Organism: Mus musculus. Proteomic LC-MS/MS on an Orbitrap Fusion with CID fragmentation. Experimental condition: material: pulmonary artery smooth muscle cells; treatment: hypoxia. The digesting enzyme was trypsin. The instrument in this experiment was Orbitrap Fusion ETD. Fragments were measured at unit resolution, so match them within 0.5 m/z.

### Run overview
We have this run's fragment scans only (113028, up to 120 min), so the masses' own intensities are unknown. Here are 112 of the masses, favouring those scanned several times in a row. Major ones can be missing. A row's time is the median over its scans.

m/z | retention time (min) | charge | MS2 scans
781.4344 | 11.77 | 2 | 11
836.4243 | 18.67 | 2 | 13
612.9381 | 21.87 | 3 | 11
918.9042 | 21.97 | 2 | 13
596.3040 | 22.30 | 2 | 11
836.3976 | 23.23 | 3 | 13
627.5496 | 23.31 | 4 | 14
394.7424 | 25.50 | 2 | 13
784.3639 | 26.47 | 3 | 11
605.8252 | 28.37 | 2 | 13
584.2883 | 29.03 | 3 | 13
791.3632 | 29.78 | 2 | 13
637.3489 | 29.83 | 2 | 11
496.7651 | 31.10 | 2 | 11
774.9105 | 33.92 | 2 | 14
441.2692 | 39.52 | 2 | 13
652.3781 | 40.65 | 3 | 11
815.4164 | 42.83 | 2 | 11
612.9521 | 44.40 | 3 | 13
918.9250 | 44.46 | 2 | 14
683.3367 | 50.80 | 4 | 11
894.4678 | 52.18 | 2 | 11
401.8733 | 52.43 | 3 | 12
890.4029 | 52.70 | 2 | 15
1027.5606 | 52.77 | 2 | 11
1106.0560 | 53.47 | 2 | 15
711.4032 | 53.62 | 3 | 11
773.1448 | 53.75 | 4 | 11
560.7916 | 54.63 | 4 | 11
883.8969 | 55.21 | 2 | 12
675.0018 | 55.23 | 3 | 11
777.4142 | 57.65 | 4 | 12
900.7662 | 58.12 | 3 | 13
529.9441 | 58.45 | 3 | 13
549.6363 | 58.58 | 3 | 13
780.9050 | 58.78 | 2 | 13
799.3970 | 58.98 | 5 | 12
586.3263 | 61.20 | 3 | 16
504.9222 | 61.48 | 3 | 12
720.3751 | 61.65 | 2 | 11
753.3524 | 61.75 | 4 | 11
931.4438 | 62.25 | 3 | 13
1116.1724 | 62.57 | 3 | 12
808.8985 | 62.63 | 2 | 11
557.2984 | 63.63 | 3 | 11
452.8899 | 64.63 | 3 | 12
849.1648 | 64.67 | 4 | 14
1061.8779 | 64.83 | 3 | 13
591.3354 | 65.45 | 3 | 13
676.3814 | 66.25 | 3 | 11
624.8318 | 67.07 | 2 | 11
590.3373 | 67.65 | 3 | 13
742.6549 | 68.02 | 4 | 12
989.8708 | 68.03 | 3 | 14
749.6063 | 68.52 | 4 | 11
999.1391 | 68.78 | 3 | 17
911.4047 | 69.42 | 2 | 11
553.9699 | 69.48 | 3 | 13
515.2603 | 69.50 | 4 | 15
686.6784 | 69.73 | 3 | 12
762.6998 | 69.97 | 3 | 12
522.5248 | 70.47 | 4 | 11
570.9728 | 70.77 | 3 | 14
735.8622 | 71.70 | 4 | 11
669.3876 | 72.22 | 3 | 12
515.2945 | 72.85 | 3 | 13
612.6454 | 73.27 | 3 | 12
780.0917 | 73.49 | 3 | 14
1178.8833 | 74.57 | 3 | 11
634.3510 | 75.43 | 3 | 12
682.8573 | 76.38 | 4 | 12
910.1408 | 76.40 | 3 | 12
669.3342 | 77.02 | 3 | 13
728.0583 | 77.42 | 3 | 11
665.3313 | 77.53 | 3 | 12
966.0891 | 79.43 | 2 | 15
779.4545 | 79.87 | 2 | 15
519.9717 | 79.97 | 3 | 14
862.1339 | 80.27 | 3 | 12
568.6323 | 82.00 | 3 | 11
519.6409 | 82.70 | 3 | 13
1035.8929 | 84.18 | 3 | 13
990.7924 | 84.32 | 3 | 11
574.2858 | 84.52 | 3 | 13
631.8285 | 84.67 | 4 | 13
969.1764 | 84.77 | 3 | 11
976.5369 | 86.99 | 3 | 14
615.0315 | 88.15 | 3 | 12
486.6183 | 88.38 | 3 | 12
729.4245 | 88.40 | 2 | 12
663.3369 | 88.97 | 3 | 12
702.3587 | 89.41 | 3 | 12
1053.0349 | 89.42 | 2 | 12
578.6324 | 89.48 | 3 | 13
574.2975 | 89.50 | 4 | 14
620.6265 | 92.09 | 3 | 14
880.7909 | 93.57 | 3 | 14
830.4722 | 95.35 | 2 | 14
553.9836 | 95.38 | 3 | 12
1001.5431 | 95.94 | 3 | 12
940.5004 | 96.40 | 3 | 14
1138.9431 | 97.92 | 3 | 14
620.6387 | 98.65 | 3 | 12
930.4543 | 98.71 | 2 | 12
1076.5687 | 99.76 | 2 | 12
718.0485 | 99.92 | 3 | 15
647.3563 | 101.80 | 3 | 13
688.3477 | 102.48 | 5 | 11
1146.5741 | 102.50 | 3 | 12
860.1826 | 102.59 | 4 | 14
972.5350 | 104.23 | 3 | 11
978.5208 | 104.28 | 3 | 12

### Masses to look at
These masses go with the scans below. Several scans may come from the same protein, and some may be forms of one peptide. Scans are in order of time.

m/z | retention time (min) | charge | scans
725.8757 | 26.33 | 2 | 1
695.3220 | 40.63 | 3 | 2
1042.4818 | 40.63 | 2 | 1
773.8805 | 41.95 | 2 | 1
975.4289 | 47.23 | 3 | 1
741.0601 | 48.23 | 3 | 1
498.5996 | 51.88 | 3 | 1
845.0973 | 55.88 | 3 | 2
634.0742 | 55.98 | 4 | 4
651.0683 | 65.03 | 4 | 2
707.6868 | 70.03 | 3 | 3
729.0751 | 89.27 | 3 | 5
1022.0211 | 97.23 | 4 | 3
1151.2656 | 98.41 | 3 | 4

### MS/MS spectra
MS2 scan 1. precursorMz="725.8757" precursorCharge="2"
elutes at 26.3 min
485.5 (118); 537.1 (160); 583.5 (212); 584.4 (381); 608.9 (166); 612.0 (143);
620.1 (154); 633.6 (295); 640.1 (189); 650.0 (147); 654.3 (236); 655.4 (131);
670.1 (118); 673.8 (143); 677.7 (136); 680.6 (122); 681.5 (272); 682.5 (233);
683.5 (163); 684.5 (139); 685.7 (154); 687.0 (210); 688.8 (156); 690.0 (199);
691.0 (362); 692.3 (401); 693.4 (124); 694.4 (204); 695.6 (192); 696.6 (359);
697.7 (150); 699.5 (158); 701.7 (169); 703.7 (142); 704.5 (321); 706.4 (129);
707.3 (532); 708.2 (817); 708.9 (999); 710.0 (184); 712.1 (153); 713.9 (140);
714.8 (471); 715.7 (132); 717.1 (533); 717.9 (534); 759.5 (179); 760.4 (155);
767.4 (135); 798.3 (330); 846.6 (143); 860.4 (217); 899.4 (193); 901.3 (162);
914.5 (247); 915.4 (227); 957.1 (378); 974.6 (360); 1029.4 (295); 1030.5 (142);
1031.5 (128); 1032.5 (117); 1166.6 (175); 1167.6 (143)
Ranked matches: {"GKVHDFIAYSSAR": "90%"}
Source protein: Inhibitor of nuclear factor kappa-B kinase-interacting protein (Ikbip, Q9DBZ1)
Peak labels: 654.3 y6, 767.4 y7, 914.5 y8, 1029.4 y9, 1166.6 y10, 537.1 b5, 717.1 p-H2O++, 655.4 y6 M+1, 1030.5 y9 M+1, 1167.6 y10 M+1

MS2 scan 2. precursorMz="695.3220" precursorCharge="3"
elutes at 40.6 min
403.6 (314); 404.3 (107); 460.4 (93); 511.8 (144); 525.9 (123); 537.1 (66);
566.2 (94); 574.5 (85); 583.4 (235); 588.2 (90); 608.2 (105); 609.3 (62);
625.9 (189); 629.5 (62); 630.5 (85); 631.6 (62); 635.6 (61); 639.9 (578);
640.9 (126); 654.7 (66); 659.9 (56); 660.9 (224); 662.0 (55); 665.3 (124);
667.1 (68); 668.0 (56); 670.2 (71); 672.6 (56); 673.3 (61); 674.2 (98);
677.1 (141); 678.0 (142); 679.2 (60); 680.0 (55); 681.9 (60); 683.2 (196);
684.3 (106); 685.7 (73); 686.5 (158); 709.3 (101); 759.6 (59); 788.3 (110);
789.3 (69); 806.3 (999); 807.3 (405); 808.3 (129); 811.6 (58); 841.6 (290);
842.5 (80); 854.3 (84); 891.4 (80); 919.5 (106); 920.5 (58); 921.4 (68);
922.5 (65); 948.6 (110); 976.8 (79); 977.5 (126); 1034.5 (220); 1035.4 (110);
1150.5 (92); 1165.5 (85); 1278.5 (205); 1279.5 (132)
Ranked matches: {"MGDVYKC(+57.02)PVDLPTATC(+57.02)EK": "99%"}
Source protein: Integrin alpha-2 (Itga2, Q62469)
Peak labels: 537.1 y4, 608.2 y5, 709.3 y6, 806.3 y7, 403.6 y7++, 919.5 y8, 460.4 y8++, 1034.5 y9, 841.6 y14++, 948.6 y16++, 976.8 y17++, 566.2 b5, 854.3 b7, 525.9 b9++, 1165.5 b10, 583.4 b10++, 1278.5 b11, 639.9 b11++, 788.3 y7-H2O, 574.5 b10-H2O++, 807.3 y7 M+1, 920.5 y8 M+1, 1035.4 y9 M+1, 1279.5 b11 M+1

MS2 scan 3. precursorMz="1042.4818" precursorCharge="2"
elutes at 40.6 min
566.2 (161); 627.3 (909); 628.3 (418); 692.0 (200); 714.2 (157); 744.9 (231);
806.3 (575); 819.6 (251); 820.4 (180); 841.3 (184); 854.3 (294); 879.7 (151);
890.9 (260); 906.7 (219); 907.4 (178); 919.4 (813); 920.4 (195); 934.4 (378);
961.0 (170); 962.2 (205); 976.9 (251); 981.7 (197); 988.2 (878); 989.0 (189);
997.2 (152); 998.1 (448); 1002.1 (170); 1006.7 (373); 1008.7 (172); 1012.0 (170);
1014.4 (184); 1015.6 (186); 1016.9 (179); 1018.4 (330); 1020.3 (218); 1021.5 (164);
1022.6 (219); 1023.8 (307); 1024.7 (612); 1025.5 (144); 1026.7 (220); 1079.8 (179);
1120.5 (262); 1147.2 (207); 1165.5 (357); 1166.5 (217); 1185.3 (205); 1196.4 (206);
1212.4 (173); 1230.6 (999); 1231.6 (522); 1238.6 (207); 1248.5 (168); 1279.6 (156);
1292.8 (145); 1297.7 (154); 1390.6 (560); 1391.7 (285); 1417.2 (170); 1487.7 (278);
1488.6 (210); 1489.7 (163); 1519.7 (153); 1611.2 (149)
Same neutral mass as scan 2, in a different charge state and at about the same time. Recurring here: that scan's b5, b7, b10, y7, y8, y14++ and y17++.
Ranked matches: {"MGDVYKC(+57.02)PVDLPTATC(+57.02)EK": "90%"}
Source protein: Integrin alpha-2 (Itga2, Q62469)
Peak labels: 806.3 y7, 919.4 y8, 1230.6 y11, 1390.6 y12, 841.3 y14++, 890.9 y15++, 976.9 y17++, 566.2 b5, 854.3 b7, 1165.5 b10, 934.4 b8-NH3, 920.4 y8 M+1, 1166.5 b10 M+1, 1231.6 y11 M+1, 1391.7 y12 M+1

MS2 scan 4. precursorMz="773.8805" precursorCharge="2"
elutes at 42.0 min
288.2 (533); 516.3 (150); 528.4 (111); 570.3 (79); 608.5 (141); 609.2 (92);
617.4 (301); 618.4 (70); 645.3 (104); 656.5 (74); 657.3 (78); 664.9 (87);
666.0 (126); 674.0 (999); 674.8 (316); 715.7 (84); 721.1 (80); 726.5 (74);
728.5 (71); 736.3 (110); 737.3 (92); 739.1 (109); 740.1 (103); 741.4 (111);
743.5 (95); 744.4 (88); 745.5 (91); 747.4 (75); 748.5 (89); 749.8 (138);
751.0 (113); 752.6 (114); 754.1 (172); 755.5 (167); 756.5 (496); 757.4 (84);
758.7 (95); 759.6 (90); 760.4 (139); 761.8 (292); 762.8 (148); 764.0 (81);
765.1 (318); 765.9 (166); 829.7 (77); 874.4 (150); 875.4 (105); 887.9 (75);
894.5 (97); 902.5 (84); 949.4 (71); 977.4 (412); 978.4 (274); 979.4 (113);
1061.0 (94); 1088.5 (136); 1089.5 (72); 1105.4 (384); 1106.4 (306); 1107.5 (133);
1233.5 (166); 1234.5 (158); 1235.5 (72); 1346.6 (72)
Ranked matches: {"TVIQQCNDDEILR": "99%"}
Source protein: Integrin alpha-2 (Itga2, Q62469)
Peak labels: 288.2 y2, 645.3 y5, 760.4 y6, 874.4 y7, 977.4 y8, 1105.4 y9, 1233.5 y10, 617.4 y10++, 1346.6 y11, 674.0 y11++, 570.3 b5, 902.5 b8, 765.1 p-H2O++, 875.4 y7 M+1, 978.4 y8 M+1, 1106.4 y9 M+1, 1234.5 y10 M+1

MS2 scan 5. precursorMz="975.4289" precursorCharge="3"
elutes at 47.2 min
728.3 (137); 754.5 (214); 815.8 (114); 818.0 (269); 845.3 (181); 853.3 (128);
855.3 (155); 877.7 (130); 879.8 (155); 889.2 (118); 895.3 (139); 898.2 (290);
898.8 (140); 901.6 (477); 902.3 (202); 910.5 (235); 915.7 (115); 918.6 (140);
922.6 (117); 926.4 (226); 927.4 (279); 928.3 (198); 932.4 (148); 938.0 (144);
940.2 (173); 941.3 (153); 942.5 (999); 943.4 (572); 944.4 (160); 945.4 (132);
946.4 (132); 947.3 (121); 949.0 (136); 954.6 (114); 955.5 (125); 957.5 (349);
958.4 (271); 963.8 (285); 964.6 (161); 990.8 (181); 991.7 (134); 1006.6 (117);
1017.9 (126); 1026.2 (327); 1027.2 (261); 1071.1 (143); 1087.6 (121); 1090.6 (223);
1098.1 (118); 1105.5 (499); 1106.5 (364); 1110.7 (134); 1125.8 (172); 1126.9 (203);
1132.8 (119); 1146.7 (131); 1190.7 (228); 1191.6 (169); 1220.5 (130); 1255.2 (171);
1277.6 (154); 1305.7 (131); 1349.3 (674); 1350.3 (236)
Ranked matches: {"QVSTEEAQAWC(+57.02)KDNGDYPYFETSAK": "99%"}
Source protein: Ras-related protein Rab-9A (Rab9a, Q9R0M6)
Peak labels: 845.3 y7, 942.5 y8, 1105.5 y9, 1220.5 y10, 1277.6 y11, 818.0 y14++, 898.2 y15++, 1026.2 y17++, 1090.6 y18++, 1190.7 y20++, 1255.2 y21++, 1305.7 y22++, 1349.3 y23++, 910.5 b16++, 855.3 b8-H2O, 926.4 b9-H2O, 901.6 b16-H2O++, 943.4 y8 M+1, 1106.5 y9 M+1

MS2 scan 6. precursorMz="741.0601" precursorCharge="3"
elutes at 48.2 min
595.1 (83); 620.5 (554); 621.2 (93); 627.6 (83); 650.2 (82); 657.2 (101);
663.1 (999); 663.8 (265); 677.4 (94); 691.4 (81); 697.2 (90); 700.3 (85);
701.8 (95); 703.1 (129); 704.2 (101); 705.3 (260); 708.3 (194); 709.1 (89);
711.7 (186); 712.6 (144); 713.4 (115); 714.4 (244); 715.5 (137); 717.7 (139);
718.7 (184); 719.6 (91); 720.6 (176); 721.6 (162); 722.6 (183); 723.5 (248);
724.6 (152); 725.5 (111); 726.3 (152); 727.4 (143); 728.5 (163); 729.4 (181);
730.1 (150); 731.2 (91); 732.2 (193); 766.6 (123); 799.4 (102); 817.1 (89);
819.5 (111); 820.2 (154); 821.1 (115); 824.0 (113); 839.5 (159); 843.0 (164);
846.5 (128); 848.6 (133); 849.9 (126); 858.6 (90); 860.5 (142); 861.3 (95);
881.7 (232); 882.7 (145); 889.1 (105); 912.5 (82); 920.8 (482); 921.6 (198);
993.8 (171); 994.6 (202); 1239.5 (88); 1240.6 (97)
Ranked matches: {"SFPKDDASKPVHLTAFLGYK": "80%", "something else": "20%"}
Source protein: Large ribosomal subunit protein uL3 (Rpl3, P27659), if the peptide is right
Peak labels: 799.4 y7, 912.5 y8, 766.6 y14++, 824.0 y15++, 881.7 y16++, 663.1 y18+++

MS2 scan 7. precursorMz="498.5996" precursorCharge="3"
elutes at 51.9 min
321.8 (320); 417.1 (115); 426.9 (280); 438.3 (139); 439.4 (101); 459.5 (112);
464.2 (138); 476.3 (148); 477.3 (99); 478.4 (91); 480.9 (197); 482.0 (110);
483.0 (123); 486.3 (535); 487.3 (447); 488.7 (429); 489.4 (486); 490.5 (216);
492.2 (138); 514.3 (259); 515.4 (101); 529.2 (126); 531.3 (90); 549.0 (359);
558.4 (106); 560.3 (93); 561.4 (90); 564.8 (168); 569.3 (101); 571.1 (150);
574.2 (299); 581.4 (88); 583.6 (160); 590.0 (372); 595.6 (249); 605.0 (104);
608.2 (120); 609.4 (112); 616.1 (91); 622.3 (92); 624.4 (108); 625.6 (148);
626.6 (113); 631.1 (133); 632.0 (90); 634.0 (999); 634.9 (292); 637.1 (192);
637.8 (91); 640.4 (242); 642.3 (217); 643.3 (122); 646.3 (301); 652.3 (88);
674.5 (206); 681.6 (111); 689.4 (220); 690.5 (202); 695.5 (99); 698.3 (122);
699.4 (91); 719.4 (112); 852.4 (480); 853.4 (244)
Ranked matches: {"TLEGIQYDNSLLK": "90%"}
Source protein: Inhibitor of nuclear factor kappa-B kinase-interacting protein (Ikbip, Q9DBZ1)
Peak labels: 689.4 y6, 852.4 y7, 426.9 y7++, 640.4 y11++, 514.3 b5, 642.3 b6, 321.8 b6++, 674.5 b12++, 486.3 a5, 515.4 b5 M+1, 853.4 y7 M+1

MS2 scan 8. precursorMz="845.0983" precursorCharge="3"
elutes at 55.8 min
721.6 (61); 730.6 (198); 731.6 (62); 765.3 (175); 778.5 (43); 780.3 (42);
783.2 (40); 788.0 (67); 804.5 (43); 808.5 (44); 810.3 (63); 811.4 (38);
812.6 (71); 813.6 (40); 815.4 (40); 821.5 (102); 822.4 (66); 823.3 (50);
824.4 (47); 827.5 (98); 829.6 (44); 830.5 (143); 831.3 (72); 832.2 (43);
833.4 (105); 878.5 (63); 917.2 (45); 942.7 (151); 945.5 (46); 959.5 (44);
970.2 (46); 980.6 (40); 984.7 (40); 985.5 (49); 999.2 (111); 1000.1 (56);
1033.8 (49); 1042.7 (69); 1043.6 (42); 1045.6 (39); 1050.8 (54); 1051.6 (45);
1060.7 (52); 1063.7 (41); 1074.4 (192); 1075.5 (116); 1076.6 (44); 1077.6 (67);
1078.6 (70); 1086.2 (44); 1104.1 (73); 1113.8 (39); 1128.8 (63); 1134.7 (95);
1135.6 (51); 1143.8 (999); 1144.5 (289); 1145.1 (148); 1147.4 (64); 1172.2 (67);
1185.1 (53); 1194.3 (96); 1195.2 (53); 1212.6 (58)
Ranked matches: {"TVSRQEEEDLLRVEAQLSSDTK": "99%"}
Source protein: Inhibitor of nuclear factor kappa-B kinase-interacting protein (Ikbip, Q9DBZ1)
Peak labels: 1077.6 y10, 730.6 y13++, 830.5 b7, 959.5 b8, 1074.4 b9, 942.7 b16++, 999.2 b17++, 1143.8 b20++, 1194.3 b21++, 1134.7 b20-H2O++, 831.3 b7 M+1, 1075.5 b9 M+1

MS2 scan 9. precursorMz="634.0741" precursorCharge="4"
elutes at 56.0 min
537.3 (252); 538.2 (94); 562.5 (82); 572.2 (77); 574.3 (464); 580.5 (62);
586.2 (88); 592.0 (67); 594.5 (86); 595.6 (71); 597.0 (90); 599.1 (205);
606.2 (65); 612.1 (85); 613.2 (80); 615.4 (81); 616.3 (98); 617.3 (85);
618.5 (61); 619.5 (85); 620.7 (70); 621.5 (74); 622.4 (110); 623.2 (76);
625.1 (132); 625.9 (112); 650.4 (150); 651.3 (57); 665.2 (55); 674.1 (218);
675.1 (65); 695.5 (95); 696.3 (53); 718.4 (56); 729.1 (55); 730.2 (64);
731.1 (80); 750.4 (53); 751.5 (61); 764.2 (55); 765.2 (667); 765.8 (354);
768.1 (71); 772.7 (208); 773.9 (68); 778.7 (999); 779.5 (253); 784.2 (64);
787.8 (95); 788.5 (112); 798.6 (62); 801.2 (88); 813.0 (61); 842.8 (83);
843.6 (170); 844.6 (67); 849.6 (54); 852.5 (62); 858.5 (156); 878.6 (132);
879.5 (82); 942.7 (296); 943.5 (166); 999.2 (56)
Ranked matches: {"TVSRQEEEDLLRVEAQLSSDTK": "99%"}
Source protein: Inhibitor of nuclear factor kappa-B kinase-interacting protein (Ikbip, Q9DBZ1)
Peak labels: 537.3 y5, 650.4 y6, 849.6 y8, 674.1 y12++, 852.5 y15++, 594.5 b10++, 878.6 b15++, 942.7 b16++, 999.2 b17++, 538.2 y5 M+1, 651.3 y6 M+1

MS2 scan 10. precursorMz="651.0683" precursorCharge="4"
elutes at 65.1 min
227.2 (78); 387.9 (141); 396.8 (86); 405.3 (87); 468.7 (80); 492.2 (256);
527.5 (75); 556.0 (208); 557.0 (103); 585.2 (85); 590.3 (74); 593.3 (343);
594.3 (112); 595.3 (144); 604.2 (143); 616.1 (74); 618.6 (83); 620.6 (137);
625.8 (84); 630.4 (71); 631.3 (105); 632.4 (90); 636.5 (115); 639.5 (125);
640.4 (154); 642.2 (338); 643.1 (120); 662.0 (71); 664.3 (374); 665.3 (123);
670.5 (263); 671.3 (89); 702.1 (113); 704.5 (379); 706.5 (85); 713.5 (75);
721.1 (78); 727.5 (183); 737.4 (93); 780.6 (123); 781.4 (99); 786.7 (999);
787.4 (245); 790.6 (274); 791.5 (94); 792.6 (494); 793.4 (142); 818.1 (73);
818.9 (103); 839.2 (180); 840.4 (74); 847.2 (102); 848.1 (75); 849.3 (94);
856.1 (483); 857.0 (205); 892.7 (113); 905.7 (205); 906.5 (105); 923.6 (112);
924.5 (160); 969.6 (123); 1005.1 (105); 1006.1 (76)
Ranked matches: {"IIFNLNDFETKEDMVQATSETR": "90%"}
Source protein: Integrin alpha-2 (Itga2, Q62469)
Peak labels: 405.3 y3, 492.2 y4, 593.3 y5, 664.3 y6, 396.8 y7++, 227.2 b2, 790.6 b13++, 856.1 b14++, 905.7 b15++, 969.6 b16++, 1005.1 b17++, 792.6 y7 or y20+++, 594.3 y5 M+1, 665.3 y6 M+1

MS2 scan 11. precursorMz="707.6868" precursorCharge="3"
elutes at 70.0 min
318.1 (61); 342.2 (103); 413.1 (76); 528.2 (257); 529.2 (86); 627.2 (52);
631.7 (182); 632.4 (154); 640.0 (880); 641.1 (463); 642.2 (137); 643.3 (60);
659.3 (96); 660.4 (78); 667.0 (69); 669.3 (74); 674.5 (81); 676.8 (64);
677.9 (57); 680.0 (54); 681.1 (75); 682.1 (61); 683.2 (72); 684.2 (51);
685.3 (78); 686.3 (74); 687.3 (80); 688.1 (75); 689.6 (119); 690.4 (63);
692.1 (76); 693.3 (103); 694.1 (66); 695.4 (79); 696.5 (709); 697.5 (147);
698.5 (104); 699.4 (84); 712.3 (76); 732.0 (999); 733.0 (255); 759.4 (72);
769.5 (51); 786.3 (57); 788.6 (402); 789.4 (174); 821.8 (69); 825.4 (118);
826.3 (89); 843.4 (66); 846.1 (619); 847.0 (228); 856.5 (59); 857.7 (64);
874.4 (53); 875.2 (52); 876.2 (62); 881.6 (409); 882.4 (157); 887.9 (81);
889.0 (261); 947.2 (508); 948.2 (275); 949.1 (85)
Ranked matches: {"EVMADLALPMADGREFSLR": "90%"}
Source protein: Prostacyclin synthase (Ptgis, O35074)
Peak labels: 640.0 y11++, 696.5 y12++, 732.0 y13++, 788.6 y14++, 846.1 y15++, 881.6 y16++, 947.2 y17++, 659.3 b6, 843.4 b8, 342.2 b3-H2O, 528.2 b5-H2O, 712.3 b7-H2O, 825.4 b8-H2O, 529.2 b5-H2O M+1

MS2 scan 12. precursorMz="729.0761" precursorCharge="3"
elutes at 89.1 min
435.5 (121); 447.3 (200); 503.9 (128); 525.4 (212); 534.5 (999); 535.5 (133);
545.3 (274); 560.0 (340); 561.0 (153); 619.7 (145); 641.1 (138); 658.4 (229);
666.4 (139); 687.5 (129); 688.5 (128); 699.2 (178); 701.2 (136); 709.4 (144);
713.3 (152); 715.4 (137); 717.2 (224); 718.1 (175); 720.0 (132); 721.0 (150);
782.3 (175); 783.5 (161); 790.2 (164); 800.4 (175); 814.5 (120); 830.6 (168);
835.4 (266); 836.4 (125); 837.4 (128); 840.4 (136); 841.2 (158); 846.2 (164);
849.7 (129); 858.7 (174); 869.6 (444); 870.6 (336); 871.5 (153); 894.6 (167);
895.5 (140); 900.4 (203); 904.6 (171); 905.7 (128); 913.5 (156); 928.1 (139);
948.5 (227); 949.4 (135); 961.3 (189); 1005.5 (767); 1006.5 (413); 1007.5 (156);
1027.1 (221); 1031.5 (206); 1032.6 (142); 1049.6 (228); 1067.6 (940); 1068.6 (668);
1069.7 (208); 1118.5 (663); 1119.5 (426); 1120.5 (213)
Ranked matches: {"VFLSC(+57.02)EVIGIPTPVLIWNK": "99%"}
Source protein: Insulin-like growth factor-binding protein 7 (Igfbp7, Q61581)
Peak labels: 869.6 y7, 1067.6 y9, 534.5 y9++, 790.2 y14++, 913.5 y16++, 835.4 b7, 948.5 b8, 1005.5 b9, 1118.5 b10, 560.0 b10++, 447.3 y3 or b4, 836.4 b7 M+1, 949.4 b8 M+1, 1006.5 b9 M+1, 1068.6 y9 M+1, 1119.5 b10 M+1

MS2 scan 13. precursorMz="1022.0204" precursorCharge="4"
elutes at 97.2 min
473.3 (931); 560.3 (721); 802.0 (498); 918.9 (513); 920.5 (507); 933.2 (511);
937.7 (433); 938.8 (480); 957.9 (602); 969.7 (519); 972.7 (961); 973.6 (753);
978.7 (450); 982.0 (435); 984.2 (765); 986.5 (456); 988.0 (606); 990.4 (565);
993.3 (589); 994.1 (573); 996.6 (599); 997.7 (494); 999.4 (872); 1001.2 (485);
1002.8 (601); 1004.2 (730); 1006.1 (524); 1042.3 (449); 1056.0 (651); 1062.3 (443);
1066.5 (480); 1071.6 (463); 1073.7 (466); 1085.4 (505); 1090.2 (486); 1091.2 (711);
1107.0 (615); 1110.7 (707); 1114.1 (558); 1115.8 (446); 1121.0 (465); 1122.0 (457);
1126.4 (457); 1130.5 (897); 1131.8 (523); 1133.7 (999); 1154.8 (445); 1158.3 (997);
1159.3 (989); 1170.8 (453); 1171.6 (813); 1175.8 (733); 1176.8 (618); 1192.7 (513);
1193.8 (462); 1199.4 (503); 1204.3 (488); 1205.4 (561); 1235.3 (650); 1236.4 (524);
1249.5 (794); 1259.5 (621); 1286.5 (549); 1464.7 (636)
Ranked matches: {"ISLISSKLESTENTLQEATSSISLMTQFEQEVSGLQR": "90%"}
Source protein: Inhibitor of nuclear factor kappa-B kinase-interacting protein (Ikbip, Q9DBZ1)
Peak labels: 473.3 y4, 560.3 y5, 1192.7 y10, 1107.0 y20++, 1171.6 y21++, 1235.3 y22++, 937.7 b17++, 1110.7 b21++, 1193.8 y10 M+1

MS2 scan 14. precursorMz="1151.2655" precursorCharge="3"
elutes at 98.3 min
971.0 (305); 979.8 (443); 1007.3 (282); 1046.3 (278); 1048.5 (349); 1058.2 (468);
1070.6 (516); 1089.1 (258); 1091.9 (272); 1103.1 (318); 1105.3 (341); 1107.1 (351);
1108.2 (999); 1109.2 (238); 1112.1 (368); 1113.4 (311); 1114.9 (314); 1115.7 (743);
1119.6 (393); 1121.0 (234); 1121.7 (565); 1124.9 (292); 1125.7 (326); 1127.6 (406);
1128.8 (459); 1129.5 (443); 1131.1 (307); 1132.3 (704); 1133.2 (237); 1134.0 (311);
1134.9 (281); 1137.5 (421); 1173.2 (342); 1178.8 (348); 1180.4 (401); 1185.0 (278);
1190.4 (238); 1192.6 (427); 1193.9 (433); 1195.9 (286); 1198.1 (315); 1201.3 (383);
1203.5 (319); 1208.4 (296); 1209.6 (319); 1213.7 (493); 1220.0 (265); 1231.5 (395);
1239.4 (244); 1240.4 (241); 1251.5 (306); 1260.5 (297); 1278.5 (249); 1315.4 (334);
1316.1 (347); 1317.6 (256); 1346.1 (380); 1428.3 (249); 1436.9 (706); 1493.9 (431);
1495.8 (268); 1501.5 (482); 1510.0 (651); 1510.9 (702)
Ranked matches: no confident match

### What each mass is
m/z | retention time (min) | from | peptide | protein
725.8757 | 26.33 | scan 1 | GKVHDFIAYSSAR | Ikbip
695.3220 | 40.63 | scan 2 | MGDVYKC(+57.02)PVDLPTATC(+57.02)EK | Itga2
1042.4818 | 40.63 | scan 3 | MGDVYKC(+57.02)PVDLPTATC(+57.02)EK | Itga2
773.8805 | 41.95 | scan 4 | TVIQQCNDDEILR | Itga2
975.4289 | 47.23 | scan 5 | QVSTEEAQAWC(+57.02)KDNGDYPYFETSAK | Rab9a
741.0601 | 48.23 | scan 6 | SFPKDDASKPVHLTAFLGYK (uncertain) | Rpl3, if the peptide is right
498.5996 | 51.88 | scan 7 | TLEGIQYDNSLLK | Ikbip
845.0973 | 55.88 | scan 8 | TVSRQEEEDLLRVEAQLSSDTK | Ikbip
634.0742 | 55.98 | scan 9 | TVSRQEEEDLLRVEAQLSSDTK | Ikbip
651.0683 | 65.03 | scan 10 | IIFNLNDFETKEDMVQATSETR | Itga2
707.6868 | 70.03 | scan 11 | EVMADLALPMADGREFSLR | Ptgis
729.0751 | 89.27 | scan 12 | VFLSC(+57.02)EVIGIPTPVLIWNK | Igfbp7
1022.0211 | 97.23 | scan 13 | ISLISSKLESTENTLQEATSSISLMTQFEQEVSGLQR | Ikbip
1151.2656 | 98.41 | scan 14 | unknown | -

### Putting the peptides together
- Scans 1, 7, 8, 9 and 13: 4 peptides of Inhibitor of nuclear factor kappa-B kinase-interacting protein (Ikbip, Q9DBZ1). These scans cover residues 90-126, 212-233, 321-333 and 343-355 of its 373 residues.
- Scans 2, 3, 4 and 10: 3 peptides of Integrin alpha-2 (Itga2, Q62469). These scans cover residues 74-91, 219-240 and 291-303 of its 1178 residues.